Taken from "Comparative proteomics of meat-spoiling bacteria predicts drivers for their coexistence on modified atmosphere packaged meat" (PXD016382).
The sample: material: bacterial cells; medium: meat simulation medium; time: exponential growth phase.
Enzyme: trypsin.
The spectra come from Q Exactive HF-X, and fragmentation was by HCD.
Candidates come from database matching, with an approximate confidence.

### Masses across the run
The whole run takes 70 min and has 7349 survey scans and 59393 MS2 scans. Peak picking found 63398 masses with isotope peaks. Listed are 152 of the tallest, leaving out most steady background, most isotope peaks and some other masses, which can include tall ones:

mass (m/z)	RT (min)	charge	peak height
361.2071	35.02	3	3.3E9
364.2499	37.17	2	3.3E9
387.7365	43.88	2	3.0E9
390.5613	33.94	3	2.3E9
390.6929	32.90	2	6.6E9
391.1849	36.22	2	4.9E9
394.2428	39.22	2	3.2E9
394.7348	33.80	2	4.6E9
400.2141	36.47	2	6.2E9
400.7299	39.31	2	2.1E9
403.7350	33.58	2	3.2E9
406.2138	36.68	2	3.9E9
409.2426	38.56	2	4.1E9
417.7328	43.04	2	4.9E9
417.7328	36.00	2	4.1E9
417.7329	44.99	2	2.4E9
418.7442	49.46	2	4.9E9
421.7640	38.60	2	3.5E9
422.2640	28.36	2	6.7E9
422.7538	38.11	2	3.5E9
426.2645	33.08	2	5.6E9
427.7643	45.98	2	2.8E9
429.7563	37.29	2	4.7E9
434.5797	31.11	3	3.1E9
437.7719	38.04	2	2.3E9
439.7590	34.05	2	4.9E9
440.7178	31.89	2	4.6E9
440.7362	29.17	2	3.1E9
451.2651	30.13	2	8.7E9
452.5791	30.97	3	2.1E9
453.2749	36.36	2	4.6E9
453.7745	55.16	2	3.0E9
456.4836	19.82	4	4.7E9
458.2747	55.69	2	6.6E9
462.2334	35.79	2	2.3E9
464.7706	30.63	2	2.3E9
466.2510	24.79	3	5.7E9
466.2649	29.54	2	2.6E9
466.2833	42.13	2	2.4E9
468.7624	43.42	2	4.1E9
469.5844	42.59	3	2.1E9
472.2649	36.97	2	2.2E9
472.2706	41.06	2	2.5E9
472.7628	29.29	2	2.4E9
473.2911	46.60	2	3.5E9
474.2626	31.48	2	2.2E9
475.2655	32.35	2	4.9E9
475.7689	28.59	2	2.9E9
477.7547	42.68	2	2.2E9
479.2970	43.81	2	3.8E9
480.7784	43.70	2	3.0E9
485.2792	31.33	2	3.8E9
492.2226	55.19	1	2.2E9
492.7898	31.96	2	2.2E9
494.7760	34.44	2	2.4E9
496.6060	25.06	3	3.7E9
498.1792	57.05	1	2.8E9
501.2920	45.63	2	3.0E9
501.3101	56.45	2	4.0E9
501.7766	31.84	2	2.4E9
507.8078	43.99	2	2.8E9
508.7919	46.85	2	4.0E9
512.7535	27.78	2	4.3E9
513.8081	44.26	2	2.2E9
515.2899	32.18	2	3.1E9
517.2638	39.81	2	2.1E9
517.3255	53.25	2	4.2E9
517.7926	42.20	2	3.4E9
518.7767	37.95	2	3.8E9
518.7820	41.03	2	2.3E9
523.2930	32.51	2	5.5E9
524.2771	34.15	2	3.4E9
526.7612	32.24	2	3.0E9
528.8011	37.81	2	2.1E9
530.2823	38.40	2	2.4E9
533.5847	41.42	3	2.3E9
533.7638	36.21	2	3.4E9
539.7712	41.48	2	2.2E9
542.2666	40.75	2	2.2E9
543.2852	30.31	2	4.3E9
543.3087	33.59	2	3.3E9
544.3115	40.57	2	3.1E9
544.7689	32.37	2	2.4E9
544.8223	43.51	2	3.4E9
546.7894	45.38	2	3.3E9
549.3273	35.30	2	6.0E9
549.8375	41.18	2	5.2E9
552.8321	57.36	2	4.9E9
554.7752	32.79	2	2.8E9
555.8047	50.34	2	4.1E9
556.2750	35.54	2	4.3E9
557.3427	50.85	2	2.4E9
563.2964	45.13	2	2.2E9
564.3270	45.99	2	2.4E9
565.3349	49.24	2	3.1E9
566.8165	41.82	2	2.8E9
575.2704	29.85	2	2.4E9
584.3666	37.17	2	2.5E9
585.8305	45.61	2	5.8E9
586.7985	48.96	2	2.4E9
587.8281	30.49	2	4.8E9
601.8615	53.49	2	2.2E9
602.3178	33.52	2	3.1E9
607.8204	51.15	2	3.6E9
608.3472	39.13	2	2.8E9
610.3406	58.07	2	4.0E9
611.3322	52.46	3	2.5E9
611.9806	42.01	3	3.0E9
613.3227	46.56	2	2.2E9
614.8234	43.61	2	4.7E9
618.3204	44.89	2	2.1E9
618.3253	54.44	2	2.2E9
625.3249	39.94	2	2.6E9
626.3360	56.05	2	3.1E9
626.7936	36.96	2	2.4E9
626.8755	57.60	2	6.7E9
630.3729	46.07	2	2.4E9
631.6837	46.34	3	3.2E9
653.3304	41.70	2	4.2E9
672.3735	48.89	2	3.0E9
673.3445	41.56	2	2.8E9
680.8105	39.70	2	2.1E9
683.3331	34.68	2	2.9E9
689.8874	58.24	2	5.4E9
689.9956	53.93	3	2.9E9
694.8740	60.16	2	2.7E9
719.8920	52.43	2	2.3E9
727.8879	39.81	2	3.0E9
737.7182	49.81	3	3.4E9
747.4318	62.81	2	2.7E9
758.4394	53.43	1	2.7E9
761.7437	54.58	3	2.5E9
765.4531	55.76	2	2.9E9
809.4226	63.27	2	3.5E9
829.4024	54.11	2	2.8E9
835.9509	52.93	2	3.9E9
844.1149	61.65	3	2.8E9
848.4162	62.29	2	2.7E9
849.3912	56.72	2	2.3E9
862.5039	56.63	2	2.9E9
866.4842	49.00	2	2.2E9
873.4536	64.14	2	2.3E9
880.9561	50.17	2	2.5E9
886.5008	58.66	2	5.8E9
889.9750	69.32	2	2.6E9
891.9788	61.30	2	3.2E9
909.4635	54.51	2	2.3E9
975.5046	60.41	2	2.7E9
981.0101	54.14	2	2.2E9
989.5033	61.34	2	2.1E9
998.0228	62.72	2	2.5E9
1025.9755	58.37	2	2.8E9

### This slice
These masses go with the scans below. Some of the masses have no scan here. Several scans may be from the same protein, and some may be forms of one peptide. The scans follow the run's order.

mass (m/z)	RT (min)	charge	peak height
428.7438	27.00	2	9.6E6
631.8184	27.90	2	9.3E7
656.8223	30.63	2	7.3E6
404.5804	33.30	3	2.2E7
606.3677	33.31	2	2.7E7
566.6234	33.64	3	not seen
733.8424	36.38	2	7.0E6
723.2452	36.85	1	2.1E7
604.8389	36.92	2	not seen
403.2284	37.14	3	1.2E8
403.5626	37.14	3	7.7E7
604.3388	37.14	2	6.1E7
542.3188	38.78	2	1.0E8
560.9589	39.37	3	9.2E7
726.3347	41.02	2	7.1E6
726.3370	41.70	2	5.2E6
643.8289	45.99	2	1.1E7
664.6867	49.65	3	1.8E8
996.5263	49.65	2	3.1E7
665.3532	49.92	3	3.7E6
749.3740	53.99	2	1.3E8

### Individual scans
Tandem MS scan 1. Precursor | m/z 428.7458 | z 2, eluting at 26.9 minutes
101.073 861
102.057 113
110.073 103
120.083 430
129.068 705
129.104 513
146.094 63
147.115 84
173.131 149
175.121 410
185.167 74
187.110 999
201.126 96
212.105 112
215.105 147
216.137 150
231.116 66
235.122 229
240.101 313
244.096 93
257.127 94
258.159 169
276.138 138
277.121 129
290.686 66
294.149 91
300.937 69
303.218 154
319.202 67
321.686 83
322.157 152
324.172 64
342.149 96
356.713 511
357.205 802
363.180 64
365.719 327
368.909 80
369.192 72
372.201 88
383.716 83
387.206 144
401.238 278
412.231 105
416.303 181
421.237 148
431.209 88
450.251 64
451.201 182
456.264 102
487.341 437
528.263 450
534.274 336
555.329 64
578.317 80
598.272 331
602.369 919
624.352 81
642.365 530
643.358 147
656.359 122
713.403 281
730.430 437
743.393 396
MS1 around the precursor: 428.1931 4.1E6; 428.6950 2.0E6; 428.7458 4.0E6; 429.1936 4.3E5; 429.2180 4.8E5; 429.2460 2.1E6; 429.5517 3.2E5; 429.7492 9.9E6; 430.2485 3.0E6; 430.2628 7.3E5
What it could be: {"ISKPHQF": "fairly confident, 85%"}
From: Glycerophosphoryl diester phosphodiesterase (C122C_0019, A0ABM9V5S4)
What each peak is: immonium Q at 101.073, y4 at 528.263, immonium F at 120.083, y6 at 743.393, a2 at 173.131, y2-H2O at 276.138, y2-NH3 at 277.121, y5 at 656.359, immonium H at 110.073, b2 at 201.126, y2 at 294.149, y6++ at 372.201, y3 at 431.209

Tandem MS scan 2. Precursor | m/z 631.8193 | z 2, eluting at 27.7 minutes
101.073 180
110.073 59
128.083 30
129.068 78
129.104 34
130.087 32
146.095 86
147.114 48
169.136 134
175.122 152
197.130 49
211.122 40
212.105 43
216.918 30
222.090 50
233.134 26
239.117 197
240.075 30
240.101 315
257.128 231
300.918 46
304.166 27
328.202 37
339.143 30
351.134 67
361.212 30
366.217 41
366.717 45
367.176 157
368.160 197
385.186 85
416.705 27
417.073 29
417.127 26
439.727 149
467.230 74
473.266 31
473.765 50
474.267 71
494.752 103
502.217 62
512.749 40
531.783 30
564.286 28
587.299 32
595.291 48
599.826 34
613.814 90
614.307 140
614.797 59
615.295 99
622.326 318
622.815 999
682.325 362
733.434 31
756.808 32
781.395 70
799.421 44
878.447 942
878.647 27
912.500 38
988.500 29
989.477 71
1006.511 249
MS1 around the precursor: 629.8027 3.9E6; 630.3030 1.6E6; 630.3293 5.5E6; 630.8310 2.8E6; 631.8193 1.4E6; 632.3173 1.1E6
What it could be: {"QQQPVSQYER": "confident, 99%"}
From: Glycerophosphoryl diester phosphodiesterase (C122C_0019, A0ABM9V5S4)
What each peak is: p-H2O++ at 622.815, y7 at 878.447, y5 at 682.325, b2-NH3 at 240.101, y8 at 1006.511, b2 at 257.128, b2-H2O at 239.117, b3-NH3 at 368.160, a1 at 101.073, b3-H2O at 367.176, y1 at 175.122, y7++ at 439.727, internal PV-CO at 169.136, y8-H2O++ at 494.752, b3 at 385.186, y3 at 467.230, y8-NH3 at 989.477, y6 at 781.395, internal PV at 197.130, y4 at 595.291, y8-H2O at 988.500, b5-NH3 at 564.286, y2 at 304.166

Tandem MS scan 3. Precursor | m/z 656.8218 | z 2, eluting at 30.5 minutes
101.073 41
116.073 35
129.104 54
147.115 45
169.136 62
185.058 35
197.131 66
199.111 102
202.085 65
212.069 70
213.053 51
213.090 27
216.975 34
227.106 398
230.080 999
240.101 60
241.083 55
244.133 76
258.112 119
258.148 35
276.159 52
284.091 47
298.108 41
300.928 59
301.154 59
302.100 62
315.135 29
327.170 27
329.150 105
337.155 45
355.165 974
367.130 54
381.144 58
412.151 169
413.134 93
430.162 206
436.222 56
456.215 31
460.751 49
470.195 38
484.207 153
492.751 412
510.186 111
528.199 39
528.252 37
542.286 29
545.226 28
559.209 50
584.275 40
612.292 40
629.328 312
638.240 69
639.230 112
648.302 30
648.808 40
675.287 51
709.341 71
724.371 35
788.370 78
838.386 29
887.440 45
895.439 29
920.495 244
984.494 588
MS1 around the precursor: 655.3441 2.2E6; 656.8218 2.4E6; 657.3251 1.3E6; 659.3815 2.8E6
What it could be: {"DNVPVIM[Oxidation]HDEK": "confident, 99%"}
From: Glycerophosphoryl diester phosphodiesterase (C122C_0019, A0ABM9V5S4)
What each peak is: b2 at 230.080, y8 at 984.494, y8++ at 492.751, y8-CH4SO at 920.495, b3 at 329.150, y6 at 788.370, internal PVIM[Oxidation]HD at 709.341, b2-H2O at 212.069, a2 at 202.085, a3 at 301.154, y1-H2O at 129.104, y2 at 276.159, b2-NH3 at 213.053, y5 at 675.287, y8-CH4SO++ at 460.751, y7 at 887.440, y1 at 147.115, y4 at 528.252, y6-CH4SO at 724.371, y2-H2O at 258.148, y9++ at 542.286

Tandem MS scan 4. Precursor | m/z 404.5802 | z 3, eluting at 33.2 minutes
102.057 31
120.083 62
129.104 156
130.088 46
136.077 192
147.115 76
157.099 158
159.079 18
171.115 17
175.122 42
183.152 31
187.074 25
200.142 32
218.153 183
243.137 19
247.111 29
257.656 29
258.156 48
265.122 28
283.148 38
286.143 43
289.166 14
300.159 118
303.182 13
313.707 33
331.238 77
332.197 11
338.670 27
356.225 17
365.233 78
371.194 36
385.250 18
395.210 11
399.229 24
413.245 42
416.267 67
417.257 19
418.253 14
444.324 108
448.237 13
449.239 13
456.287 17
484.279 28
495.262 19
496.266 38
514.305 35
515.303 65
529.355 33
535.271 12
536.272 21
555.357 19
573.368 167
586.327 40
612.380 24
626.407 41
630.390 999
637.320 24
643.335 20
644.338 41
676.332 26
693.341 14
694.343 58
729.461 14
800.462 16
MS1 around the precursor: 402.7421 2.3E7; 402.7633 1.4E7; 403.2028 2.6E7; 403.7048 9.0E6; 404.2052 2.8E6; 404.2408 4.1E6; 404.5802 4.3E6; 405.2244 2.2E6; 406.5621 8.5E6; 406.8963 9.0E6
What it could be: {"KAVSEAPILQR": "fairly confident, 90%"}
From: Glycerophosphoryl diester phosphodiesterase (C122C_0019, A0ABM9V5S4)
What each peak is: y3 at 416.267, y1 at 175.122, y5 at 626.407, b6 at 586.327, y5++ at 313.707, y4 at 529.355, b2 at 200.142, immonium E at 102.057, y2 at 303.182

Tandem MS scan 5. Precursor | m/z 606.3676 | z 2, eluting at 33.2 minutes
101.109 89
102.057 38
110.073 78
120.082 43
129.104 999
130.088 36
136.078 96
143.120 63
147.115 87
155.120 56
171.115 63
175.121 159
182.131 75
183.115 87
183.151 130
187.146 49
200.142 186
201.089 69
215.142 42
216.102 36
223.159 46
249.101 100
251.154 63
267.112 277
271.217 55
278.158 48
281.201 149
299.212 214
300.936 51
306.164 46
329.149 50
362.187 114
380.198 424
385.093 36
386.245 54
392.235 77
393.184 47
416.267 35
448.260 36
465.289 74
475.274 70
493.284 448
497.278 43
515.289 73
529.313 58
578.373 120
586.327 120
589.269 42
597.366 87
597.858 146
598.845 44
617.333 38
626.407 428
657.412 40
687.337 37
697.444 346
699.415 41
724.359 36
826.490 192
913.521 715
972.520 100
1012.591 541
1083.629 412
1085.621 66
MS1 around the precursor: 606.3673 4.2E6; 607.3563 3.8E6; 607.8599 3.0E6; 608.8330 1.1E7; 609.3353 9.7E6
The same neutral mass as scan 4, in a different charge state and at about the same time. Recurring here: scan 4's b2, b6, y1, y3 and y5.
What it could be: {"KAVSEAPILQR": "confident, 99%"}
From: Glycerophosphoryl diester phosphodiesterase (C122C_0019, A0ABM9V5S4)
What each peak is: y8 at 913.521, y9 at 1012.591, y5 at 626.407, y10 at 1083.629, y6 at 697.444, b3 at 299.212, y7 at 826.490, b2 at 200.142, y1 at 175.121, b3-H2O at 281.201, p-NH3++ at 597.858, b6 at 586.327, a1 at 101.109, b2-NH3 at 183.115, p-H2O++ at 597.366, b2-H2O at 182.131, b5 at 515.289, internal EA at 201.089, internal AV at 171.115, internal AV-CO at 143.120, a3 at 271.217, b4 at 386.245, b5-H2O at 497.278, immonium E at 102.057, y8-H2O++ at 448.260, y3 at 416.267

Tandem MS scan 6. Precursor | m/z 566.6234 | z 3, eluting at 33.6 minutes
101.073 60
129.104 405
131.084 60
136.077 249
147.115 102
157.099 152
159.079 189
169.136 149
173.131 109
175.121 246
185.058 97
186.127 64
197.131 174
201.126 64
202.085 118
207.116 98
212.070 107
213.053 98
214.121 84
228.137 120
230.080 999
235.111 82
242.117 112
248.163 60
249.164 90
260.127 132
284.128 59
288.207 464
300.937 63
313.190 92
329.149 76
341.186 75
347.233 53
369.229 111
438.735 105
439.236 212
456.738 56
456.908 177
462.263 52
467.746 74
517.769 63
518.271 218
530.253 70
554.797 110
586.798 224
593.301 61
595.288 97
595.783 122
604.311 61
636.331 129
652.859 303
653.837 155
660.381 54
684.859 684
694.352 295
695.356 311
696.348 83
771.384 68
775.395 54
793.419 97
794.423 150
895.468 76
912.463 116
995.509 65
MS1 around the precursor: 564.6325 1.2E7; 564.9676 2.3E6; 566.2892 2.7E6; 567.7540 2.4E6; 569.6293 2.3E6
What it could be: {"DNVPVIM[Oxidation]HDEKLDR isolated at M+1": "fairly confident, 90%"}
From: Glycerophosphoryl diester phosphodiesterase (C122C_0019, A0ABM9V5S4)
What each peak is: b2 at 230.080, y11++ at 684.859, b12-H2O++ at 695.356, y11-CH4SO++ at 652.859, y1 at 175.121, y9++ at 586.798, y11+++ at 456.908, y10++ at 636.331, a2 at 202.085, y7 at 912.463, y9-CH4SO++ at 554.797, b2-H2O at 212.070, b2-NH3 at 213.053, b3 at 329.149, y8++ at 530.253, y8-CH4SO at 995.509, y7++ at 456.738, y6 at 775.395, y5 at 660.381

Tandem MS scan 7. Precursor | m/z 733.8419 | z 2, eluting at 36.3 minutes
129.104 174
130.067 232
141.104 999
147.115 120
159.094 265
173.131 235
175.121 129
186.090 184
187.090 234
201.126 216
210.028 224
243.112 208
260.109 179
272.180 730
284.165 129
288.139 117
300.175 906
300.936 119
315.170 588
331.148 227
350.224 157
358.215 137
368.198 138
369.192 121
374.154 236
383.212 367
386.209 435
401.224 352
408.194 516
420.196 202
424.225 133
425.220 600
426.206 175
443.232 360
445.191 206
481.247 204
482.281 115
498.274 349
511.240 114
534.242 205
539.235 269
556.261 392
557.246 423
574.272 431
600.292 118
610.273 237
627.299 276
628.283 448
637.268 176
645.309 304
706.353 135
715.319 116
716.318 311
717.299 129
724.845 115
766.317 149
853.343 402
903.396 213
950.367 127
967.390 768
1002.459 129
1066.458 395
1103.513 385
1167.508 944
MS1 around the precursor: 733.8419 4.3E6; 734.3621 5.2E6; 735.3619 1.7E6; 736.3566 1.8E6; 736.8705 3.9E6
What it could be: {"IWTVNSENDM[Oxidation]NK": "confident, 99%"}
From: Glycerophosphoryl diester phosphodiesterase (C122C_0019, A0ABM9V5S4)
What each peak is: y10 at 1167.508, b2 at 300.175, y8 at 967.390, a2 at 272.180, internal TVN at 315.170, y3 at 408.194, y7 at 853.343, y9 at 1066.458, y10-CH4SO at 1103.513, b3-H2O at 383.212, b3 at 401.224, immonium W at 159.094, y8-CH4SO at 903.396, y5 at 637.268, y1-H2O at 129.104, y6 at 766.317, y9-CH4SO at 1002.459, y8-NH3 at 950.367, y1 at 147.115, b4-H2O at 482.281

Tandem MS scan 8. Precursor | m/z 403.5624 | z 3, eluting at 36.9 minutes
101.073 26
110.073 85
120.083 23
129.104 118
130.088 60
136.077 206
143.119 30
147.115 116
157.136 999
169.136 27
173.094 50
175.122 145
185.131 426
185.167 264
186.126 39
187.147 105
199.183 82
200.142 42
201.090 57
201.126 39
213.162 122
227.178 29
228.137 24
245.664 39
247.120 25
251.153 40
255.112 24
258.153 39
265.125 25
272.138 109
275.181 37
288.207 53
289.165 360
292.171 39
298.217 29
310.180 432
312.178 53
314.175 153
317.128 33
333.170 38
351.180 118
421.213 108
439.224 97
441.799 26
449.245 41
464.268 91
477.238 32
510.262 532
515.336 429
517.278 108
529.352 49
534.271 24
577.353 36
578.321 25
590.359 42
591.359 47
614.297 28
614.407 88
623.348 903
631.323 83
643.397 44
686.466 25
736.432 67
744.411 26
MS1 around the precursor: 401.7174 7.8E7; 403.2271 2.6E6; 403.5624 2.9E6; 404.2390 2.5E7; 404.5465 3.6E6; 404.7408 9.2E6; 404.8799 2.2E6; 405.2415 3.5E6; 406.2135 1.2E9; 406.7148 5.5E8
What it could be: {"NVHLINDINR isolated at M+1": "confident, 99%"}
From: Glycerophosphoryl diester phosphodiesterase (C122C_0019, A0ABM9V5S4)
What each peak is: y2 at 289.165, y1 at 175.122, b3 at 351.180, y2-NH3 at 272.138, y4 at 517.278, b4 at 464.268, immonium H at 110.073, y5 at 631.323, a2 at 186.126, b3-H2O at 333.170, b5 at 577.353, y5-NH3 at 614.297, y6 at 744.411

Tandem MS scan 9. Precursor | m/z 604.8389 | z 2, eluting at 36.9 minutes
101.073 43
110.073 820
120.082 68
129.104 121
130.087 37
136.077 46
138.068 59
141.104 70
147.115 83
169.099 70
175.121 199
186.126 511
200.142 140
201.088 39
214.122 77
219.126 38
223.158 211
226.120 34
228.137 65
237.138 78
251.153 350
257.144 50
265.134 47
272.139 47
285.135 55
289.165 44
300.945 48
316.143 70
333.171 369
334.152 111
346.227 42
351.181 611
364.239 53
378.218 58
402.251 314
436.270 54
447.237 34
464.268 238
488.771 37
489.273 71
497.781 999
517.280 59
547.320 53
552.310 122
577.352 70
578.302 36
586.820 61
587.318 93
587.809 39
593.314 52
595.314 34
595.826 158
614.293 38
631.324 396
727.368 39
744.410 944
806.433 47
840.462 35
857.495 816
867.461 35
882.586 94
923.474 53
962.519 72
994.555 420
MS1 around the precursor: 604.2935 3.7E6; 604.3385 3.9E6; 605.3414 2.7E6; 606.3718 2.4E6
What it could be: {"NVHLINDINR isolated at M+1": "confident, 99%"}
From: Glycerophosphoryl diester phosphodiesterase (C122C_0019, A0ABM9V5S4)
What each peak is: y8++ at 497.781, y6 at 744.410, immonium H at 110.073, y7 at 857.495, b3 at 351.181, a2 at 186.126, y8 at 994.555, y5 at 631.324, b3-H2O at 333.171, internal HL at 251.153, y3 at 402.251, b4 at 464.268, internal HL-CO at 223.158, y1 at 175.121, p-NH3++ at 595.826, internal IN-CO at 200.142, b3-NH3 at 334.152, internal VH at 237.138, b2 at 214.122, y8-NH3++ at 489.273, b5 at 577.352, internal IN at 228.137, y4 at 517.280, a4 at 436.270, y9++ at 547.320, internal HLI at 364.239, b7 at 806.433, y2-NH3 at 272.139, y2 at 289.165, y5-NH3 at 614.293, y8-H2O++ at 488.771, y7-NH3 at 840.462, b4-NH3 at 447.237

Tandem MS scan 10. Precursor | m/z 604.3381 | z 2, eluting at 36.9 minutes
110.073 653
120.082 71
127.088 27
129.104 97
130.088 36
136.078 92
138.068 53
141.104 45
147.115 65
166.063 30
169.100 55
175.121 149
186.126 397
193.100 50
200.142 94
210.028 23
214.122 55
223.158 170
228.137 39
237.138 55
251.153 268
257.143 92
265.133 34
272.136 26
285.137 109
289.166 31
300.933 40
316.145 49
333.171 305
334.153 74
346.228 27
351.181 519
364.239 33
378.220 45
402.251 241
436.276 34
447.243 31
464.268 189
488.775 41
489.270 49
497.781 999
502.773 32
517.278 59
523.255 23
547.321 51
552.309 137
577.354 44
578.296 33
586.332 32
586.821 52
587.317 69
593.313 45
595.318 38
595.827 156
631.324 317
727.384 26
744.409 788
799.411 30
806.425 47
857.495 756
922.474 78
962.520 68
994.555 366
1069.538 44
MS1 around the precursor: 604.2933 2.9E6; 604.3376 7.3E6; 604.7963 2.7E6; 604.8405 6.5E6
What it could be: {"NVHLINDINR": "confident, 99%"}
From: Glycerophosphoryl diester phosphodiesterase (C122C_0019, A0ABM9V5S4)
What each peak is: y8++ at 497.781, y6 at 744.409, y7 at 857.495, immonium H at 110.073, b3 at 351.181, a2 at 186.126, y8 at 994.555, y5 at 631.324, b3-H2O at 333.171, internal HL at 251.153, y3 at 402.251, b4 at 464.268, internal HL-CO at 223.158, p-NH3++ at 595.827, y1 at 175.121, internal IN-CO at 200.142, b3-NH3 at 334.153, y4 at 517.278, b2 at 214.122, internal VH at 237.138, y9++ at 547.321, y8-NH3++ at 489.270, b7 at 806.425, b5 at 577.354, y8-H2O++ at 488.775, internal IN at 228.137, a4 at 436.276, internal HLI at 364.239, b4-NH3 at 447.243, y2 at 289.166, y6-NH3 at 727.384, y2-NH3 at 272.136

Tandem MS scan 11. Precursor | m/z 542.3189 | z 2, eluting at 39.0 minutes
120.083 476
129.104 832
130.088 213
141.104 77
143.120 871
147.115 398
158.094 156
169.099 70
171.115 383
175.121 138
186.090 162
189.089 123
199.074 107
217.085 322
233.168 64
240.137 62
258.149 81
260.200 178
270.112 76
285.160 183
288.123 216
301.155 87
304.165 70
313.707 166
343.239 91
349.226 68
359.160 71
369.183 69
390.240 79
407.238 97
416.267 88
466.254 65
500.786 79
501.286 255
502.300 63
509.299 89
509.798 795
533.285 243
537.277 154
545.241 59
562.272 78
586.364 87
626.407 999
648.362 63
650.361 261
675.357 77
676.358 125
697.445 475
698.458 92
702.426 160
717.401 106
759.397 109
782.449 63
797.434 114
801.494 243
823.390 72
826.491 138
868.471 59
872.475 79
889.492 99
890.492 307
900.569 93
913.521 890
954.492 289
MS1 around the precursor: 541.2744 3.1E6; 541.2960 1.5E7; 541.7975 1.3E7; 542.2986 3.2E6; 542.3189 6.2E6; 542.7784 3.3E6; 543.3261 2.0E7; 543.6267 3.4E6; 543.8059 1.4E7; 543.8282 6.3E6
Against scan 4, the neutral mass is about 128.10 Da lighter. The peaks in common include that scan's y1, y3, y5 and y5++.
What it could be: {"AVSEAPILQR": "confident, 99%"}
From: Glycerophosphoryl diester phosphodiesterase (C122C_0019, A0ABM9V5S4)
What each peak is: y5 at 626.407, y8 at 913.521, a2 at 143.120, y6 at 697.445, b2 at 171.115, b7-H2O at 650.361, internal SEA at 288.123, y5++ at 313.707, y1-NH3 at 158.094, b6-H2O at 537.277, y1 at 175.121, y7 at 826.491, y3 at 416.267, b3 at 258.149, internal SEA-H2O at 270.112, b4-H2O at 369.183, y6++ at 349.226, b3-H2O at 240.137
Probably co-isolated: KGDNFIM[Oxidation]LK [z=2] - y1 at 147.115, y2 at 260.200, b3 at 301.155, y3 at 407.238, b5 at 562.272, b6 at 675.357

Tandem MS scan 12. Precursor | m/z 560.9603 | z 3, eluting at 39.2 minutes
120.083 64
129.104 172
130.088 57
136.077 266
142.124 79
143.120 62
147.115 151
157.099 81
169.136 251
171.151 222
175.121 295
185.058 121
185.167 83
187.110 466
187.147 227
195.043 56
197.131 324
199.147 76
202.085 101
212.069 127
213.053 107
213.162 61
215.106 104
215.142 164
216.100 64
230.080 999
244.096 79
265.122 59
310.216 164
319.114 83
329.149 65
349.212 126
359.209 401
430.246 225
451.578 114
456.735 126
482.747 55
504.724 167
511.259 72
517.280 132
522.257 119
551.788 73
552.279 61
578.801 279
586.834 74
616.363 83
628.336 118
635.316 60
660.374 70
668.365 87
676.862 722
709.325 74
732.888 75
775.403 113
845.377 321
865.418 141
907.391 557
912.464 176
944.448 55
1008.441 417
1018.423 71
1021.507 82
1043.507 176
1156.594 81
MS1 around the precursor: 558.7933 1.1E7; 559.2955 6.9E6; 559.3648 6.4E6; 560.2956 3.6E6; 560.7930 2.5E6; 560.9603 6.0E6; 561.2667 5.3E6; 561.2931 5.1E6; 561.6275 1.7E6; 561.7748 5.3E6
Against scan 3, this peptide measures about 368.23 Da heavier. Shared peaks include scan 3's b2 and b3. Shifted by that mass, divided by the ion's charge: scan 3's y5 to 1043.507 (y8 here), y6 to 1156.594 (y9 here), y8++ to 676.862 (y11++ here).
What it could be: {"DNVPVIMHDEKLDR": "confident, 99%"}
From: Glycerophosphoryl diester phosphodiesterase (C122C_0019, A0ABM9V5S4)
What each peak is: b2 at 230.080, y11++ at 676.862, y1 at 175.121, y9++ at 578.801, y7 at 912.464, y8 at 1043.507, internal PVI at 310.216, b2-H2O at 212.069, y7++ at 456.735, y8++ at 522.257, y10++ at 628.336, y11+++ at 451.578, y6 at 775.403, b2-NH3 at 213.053, a2 at 202.085, y9 at 1156.594, y5 at 660.374, b3 at 329.149

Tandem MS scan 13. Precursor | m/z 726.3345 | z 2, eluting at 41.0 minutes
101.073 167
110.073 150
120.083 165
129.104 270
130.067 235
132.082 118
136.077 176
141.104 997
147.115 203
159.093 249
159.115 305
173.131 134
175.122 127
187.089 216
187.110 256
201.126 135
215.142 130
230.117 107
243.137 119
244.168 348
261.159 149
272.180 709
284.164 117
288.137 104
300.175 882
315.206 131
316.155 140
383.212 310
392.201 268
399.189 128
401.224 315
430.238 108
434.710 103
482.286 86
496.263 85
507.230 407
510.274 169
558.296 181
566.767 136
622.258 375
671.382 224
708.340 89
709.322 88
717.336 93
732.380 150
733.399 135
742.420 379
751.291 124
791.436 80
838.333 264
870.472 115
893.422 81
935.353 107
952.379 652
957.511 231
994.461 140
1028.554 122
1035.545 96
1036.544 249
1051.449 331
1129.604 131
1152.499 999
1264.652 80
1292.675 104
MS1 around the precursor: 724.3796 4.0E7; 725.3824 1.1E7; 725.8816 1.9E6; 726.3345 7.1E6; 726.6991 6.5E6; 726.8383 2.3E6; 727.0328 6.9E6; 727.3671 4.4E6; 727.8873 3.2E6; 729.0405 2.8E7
Compared with scan 7, the neutral mass is about 15.01 Da lighter. Recurring here: that scan's b2, b3 and y1. Moved by the same mass: that scan's y5 to 622.258, y7 to 838.333, y8 to 952.379, y9 to 1051.449, y10 to 1152.499.
What it could be: {"IWTVNSEN[Deamidated]DMNK": "confident, 99%"}
From: Glycerophosphoryl diester phosphodiesterase (C122C_0019, A0ABM9V5S4)
What each peak is: y10 at 1152.499, b2 at 300.175, a2 at 272.180, y8 at 952.379, y4 at 507.230, y5 at 622.258, y9 at 1051.449, b3 at 401.224, b3-H2O at 383.212, y1-H2O at 129.104, y3 at 392.201, y7 at 838.333, immonium W at 159.093, y1 at 147.115, y2 at 261.159, internal TV at 201.126, internal TV-CO at 173.131, y8-NH3 at 935.353, internal WT at 288.137, p-H2O++ at 717.336, b4-H2O at 482.286

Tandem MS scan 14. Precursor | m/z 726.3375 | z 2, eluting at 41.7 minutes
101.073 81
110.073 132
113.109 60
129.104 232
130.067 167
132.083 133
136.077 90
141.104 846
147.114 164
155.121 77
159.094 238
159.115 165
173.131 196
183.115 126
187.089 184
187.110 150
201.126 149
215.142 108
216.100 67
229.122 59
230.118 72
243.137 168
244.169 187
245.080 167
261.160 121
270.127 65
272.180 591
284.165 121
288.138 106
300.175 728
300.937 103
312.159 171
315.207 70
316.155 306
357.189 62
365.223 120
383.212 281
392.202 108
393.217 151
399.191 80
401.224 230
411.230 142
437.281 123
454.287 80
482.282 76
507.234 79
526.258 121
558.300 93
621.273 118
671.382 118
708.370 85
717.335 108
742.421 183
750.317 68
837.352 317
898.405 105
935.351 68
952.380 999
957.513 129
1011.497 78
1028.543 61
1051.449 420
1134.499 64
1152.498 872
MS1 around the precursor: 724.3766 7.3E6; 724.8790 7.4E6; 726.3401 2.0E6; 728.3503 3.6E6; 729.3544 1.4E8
The same precursor as scan 13. A modification may sit on another residue here, which would move the fragments between the two sites. Recurring here: scan 13's b3, y1, y2, y3, y4, y8, y9 and y10.
What it could be: {"IWTVN[Deamidated]SENDMNK": "confident, 99%"}
From: Glycerophosphoryl diester phosphodiesterase (C122C_0019, A0ABM9V5S4)
What each peak is: y8 at 952.380, y10 at 1152.498, b2 at 300.175, a2 at 272.180, y9 at 1051.449, y7 at 837.352, internal TVN[Deamidated] at 316.155, b3-H2O at 383.212, immonium W at 159.094, y1-H2O at 129.104, b3 at 401.224, internal TV-CO at 173.131, y1 at 147.114, internal TV at 201.126, internal TV-H2O at 183.115, y2 at 261.160, y5 at 621.273, p-H2O++ at 717.335, y3 at 392.202, internal WT at 288.138, y4 at 507.234, b4-H2O at 482.282, y6 at 750.317, y8-NH3 at 935.351, internal WT-H2O at 270.127

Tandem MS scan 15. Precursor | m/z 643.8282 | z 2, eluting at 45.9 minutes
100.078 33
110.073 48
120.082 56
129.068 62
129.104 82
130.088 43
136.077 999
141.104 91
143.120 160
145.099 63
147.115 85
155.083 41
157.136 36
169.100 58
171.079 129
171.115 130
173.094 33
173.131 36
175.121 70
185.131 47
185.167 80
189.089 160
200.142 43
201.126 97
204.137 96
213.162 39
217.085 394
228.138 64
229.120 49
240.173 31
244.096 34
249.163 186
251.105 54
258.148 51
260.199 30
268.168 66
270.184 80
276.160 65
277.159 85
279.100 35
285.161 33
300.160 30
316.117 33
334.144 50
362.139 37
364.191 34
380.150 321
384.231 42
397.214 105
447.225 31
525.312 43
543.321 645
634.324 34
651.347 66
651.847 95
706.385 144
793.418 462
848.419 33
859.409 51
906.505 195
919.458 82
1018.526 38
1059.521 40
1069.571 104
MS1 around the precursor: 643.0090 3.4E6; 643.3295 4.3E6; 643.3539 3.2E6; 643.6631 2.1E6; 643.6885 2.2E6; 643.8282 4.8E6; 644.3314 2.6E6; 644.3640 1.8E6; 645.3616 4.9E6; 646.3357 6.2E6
What it could be: {"TDYLSYPGIEK isolated at M+1": "confident, 99%"}
From: Glycerophosphoryl diester phosphodiesterase (C122C_0019, A0ABM9V5S4)
What each peak is: immonium Y at 136.077, y5 at 543.321, y7 at 793.418, b2 at 217.085, b3 at 380.150, y8 at 906.505, internal YL-CO at 249.163, a2 at 189.089, internal GI-CO at 143.120, y6 at 706.385, internal GI at 171.115, y7++ at 397.214, y9 at 1069.571, internal LS at 201.126, internal YL at 277.159, y1 at 147.115, y1-H2O at 129.104, internal PGI at 268.168, y2 at 276.160, internal SY at 251.105, y2-H2O at 258.148, y1-NH3 at 130.088, y5-H2O at 525.312, internal PG at 155.083, b3-H2O at 362.139, internal LS-CO at 173.131, internal DY at 279.100, p-H2O++ at 634.324, internal YLS at 364.191, internal GIE at 300.160

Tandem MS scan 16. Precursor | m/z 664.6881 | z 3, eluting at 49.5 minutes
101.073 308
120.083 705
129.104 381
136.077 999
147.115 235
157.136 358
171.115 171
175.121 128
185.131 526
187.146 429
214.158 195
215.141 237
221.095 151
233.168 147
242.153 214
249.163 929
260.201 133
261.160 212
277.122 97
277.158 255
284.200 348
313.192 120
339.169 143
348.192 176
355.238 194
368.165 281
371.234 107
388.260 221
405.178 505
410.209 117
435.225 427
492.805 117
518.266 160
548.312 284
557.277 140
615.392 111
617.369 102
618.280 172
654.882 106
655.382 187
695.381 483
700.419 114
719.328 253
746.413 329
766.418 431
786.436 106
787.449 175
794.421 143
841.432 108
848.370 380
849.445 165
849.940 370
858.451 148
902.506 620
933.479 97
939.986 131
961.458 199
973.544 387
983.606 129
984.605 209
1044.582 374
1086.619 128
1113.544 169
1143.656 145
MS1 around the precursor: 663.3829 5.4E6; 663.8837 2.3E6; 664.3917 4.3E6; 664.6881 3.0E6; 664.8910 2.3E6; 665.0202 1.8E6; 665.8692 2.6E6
What it could be: {"LYQLDHTQNLAFLSSNK": "confident, 99%"}
From: Glycerophosphoryl diester phosphodiesterase (C122C_0019, A0ABM9V5S4)
What each peak is: immonium Y at 136.077, a2 at 249.163, immonium F at 120.083, y6 at 695.381, y7 at 766.418, y4 at 435.225, y1-H2O at 129.104, y15-NH3++ at 849.940, immonium Q at 101.073, y5 at 548.312, b2 at 277.158, y1 at 147.115, y2 at 261.160, y3 at 348.192, b9 at 1113.544, y15-H2O++ at 849.445, y15++ at 858.451, y14++ at 794.421, b9++ at 557.277, y16++ at 939.986
Probably co-isolated: AIVAAGVEEVTIR [z=2] - y1 at 175.121, b2 at 185.131, b3 at 284.200, b4 at 355.238, y5 at 617.369, y6 at 746.413, y8 at 902.506, y9 at 973.544, y10 at 1044.582, y11 at 1143.656

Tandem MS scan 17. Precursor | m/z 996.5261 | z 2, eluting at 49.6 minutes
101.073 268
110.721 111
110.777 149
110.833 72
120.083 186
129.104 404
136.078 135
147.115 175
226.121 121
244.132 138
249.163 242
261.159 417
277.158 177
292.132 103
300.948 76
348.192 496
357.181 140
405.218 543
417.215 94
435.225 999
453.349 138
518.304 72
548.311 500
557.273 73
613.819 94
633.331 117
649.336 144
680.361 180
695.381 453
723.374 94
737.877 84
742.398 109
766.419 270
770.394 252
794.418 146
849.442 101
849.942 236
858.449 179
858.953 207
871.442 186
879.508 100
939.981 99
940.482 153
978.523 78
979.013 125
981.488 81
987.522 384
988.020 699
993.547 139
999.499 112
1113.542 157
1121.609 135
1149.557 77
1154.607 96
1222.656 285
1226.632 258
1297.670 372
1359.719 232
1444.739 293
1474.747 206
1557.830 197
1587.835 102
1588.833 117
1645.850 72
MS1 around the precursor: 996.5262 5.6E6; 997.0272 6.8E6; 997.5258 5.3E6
Same neutral mass as scan 16, at another charge and at about the same time. The peaks in common include scan 16's y3, y4, y5, y6, y7, y14++, y15++ and y16++.
What it could be: {"LYQLDHTQNLAFLSSNK": "confident, 99%"}
From: Glycerophosphoryl diester phosphodiesterase (C122C_0019, A0ABM9V5S4)
What each peak is: y4 at 435.225, p-NH3++ at 988.020, b3 at 405.218, y5 at 548.311, y3 at 348.192, y6 at 695.381, y2 at 261.159, y1-H2O at 129.104, p-H2O++ at 987.522, b11 at 1297.670, b12 at 1444.739, y11 at 1222.656, y7 at 766.419, immonium Q at 101.073, b10 at 1226.632, b6 at 770.394, a2 at 249.163, y15-NH3++ at 849.942, y12 at 1359.719, y15++ 13C at 858.953, y13 at 1474.747, b13 at 1557.830, b7 at 871.442, immonium F at 120.083, y12++ at 680.361, y15++ at 858.449, b2 at 277.158, y1 at 147.115, b9 at 1113.542, y16++ 13C at 940.482, y14++ at 794.418, b11++ at 649.336, internal QLD at 357.181, y9 at 993.547, y2-NH3 at 244.132, y10 at 1121.609, immonium Y at 136.078, b5 at 633.331, y14 13C at 1588.833, b8 at 999.499, a6 at 742.398, internal YQ at 292.132, y14 at 1587.835, y15-H2O++ at 849.442, y8 at 879.508, y16++ at 939.981, b10++ at 613.819, y4-H2O at 417.215, y13++ at 737.877, b8-H2O at 981.488, b9++ at 557.273, b4 at 518.304

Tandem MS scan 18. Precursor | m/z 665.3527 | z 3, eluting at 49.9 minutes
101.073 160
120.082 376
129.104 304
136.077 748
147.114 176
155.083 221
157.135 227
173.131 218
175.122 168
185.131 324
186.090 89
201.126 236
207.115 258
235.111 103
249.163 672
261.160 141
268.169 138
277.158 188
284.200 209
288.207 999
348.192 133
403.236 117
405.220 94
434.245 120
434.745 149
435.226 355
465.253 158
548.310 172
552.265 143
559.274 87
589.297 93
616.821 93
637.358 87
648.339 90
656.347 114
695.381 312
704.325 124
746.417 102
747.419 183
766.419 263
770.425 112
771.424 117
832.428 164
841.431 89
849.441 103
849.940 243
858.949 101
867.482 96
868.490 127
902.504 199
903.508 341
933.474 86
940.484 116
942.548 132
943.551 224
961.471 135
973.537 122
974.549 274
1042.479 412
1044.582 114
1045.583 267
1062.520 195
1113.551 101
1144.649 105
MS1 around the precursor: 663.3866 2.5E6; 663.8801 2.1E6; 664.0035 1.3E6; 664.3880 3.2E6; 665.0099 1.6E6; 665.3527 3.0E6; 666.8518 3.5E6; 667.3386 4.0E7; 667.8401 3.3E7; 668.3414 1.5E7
What it could be: {"LYQLDHTQNLAFLSSNK isolated at M+2": "leaning, 75%", "LYQLDHTQN[Deamidated]LAFLSSNK isolated at M+1": "doubtful, 15%", "LYQLDHTQ[Deamidated]NLAFLSSNK isolated at M+1": "doubtful, 5%"}
Deamidation and a 13C precursor both add about 1 Da.
From: Glycerophosphoryl diester phosphodiesterase (C122C_0019, A0ABM9V5S4)
What each peak is (best match): immonium Y at 136.077, a2 at 249.163, immonium F at 120.082, y4 at 435.226, y6 at 695.381, y1-H2O at 129.104, y7 at 766.419, y15-NH3++ at 849.940, b2 at 277.158, y1 at 147.114, y5 at 548.310, immonium Q at 101.073, y2 at 261.160, y3 at 348.192, y15-H2O++ at 849.441, b9 at 1113.551, b3 at 405.220

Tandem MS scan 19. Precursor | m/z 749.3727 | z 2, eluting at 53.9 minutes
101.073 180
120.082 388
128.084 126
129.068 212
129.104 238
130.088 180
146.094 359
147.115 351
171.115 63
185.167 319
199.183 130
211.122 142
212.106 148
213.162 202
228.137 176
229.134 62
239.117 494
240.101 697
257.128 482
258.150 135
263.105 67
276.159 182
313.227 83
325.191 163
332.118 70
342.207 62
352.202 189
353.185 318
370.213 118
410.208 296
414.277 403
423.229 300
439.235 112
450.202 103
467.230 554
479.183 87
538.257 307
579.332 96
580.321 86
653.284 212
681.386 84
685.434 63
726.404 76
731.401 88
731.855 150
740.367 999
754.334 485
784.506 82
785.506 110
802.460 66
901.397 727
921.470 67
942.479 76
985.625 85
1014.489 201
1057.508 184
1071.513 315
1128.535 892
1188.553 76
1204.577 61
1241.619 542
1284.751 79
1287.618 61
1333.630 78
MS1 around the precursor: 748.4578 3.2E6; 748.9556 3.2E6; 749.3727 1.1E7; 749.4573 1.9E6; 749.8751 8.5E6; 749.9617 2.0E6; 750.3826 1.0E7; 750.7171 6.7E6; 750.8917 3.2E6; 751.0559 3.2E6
What it could be: {"QQLGGLFTDDFEK": "confident, 99%"}
From: Glycerophosphoryl diester phosphodiesterase (C122C_0019, A0ABM9V5S4)
What each peak is: p-H2O++ at 740.367, y10 at 1128.535, y7 at 901.397, b2-NH3 at 240.101, b5-NH3 at 467.230, y11 at 1241.619, b2-H2O at 239.117, y6 at 754.334, b2 at 257.128, immonium F at 120.082, y1 at 147.115, b3-NH3 at 353.185, y9 at 1071.513, y4 at 538.257, y3 at 423.229, b4-NH3 at 410.208, y1-H2O at 129.104, y5 at 653.284, y8 at 1014.489, b3-H2O at 352.202, b10-H2O at 1057.508, y2 at 276.159, a1 at 101.073, y1-NH3 at 130.088, internal LGG at 228.137, y2-H2O at 258.150, b3 at 370.213, b6-H2O at 579.332, internal FTDD at 479.183, b6-NH3 at 580.321, b12-H2O at 1333.630, b9-H2O at 942.479, b7-H2O at 726.404, internal DF at 263.105, internal LG at 171.115, a2 at 229.134, b11-H2O at 1204.577

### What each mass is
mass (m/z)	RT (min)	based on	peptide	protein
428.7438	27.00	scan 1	ISKPHQF	Glycerophosphoryl diester phosphodiesterase (A0ABM9V5S4)
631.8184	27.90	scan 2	QQQPVSQYER	Glycerophosphoryl diester phosphodiesterase (A0ABM9V5S4)
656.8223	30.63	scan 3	DNVPVIM[Oxidation]HDEK	Glycerophosphoryl diester phosphodiesterase (A0ABM9V5S4)
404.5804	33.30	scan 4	KAVSEAPILQR	Glycerophosphoryl diester phosphodiesterase (A0ABM9V5S4)
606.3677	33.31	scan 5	KAVSEAPILQR	Glycerophosphoryl diester phosphodiesterase (A0ABM9V5S4)
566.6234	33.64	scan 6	DNVPVIM[Oxidation]HDEKLDR isolated at M+1	Glycerophosphoryl diester phosphodiesterase (A0ABM9V5S4)
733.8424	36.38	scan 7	IWTVNSENDM[Oxidation]NK	Glycerophosphoryl diester phosphodiesterase (A0ABM9V5S4)
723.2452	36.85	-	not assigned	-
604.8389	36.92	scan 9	NVHLINDINR isolated at M+1	Glycerophosphoryl diester phosphodiesterase (A0ABM9V5S4)
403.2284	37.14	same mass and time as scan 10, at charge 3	NVHLINDINR	Glycerophosphoryl diester phosphodiesterase (A0ABM9V5S4)
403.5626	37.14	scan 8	NVHLINDINR isolated at M+1	Glycerophosphoryl diester phosphodiesterase (A0ABM9V5S4)
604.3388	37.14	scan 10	NVHLINDINR	Glycerophosphoryl diester phosphodiesterase (A0ABM9V5S4)
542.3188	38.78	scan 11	AVSEAPILQR	Glycerophosphoryl diester phosphodiesterase (A0ABM9V5S4)
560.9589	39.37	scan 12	DNVPVIMHDEKLDR	Glycerophosphoryl diester phosphodiesterase (A0ABM9V5S4)
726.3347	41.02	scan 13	IWTVNSEN[Deamidated]DMNK	Glycerophosphoryl diester phosphodiesterase (A0ABM9V5S4)
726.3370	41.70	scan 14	IWTVN[Deamidated]SENDMNK	Glycerophosphoryl diester phosphodiesterase (A0ABM9V5S4)
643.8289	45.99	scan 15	TDYLSYPGIEK isolated at M+1	Glycerophosphoryl diester phosphodiesterase (A0ABM9V5S4)
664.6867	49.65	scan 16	LYQLDHTQNLAFLSSNK	Glycerophosphoryl diester phosphodiesterase (A0ABM9V5S4)
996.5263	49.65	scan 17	LYQLDHTQNLAFLSSNK	Glycerophosphoryl diester phosphodiesterase (A0ABM9V5S4)
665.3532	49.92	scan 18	LYQLDHTQNLAFLSSNK isolated at M+2 (uncertain)	Glycerophosphoryl diester phosphodiesterase (A0ABM9V5S4)
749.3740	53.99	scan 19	QQLGGLFTDDFEK	Glycerophosphoryl diester phosphodiesterase (A0ABM9V5S4)

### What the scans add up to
- Scans 1, 2, 3, 4, 5, 6, 7, 8, 9, 10, 11, 12, 13, 14, 15, 16, 17, 18 and 19: 11 peptides of Glycerophosphoryl diester phosphodiesterase (C122C_0019, A0ABM9V5S4). These scans cover residues 42-55, 73-92, 116-126, 154-177, 191-213 and 217-229 of its 238 residues.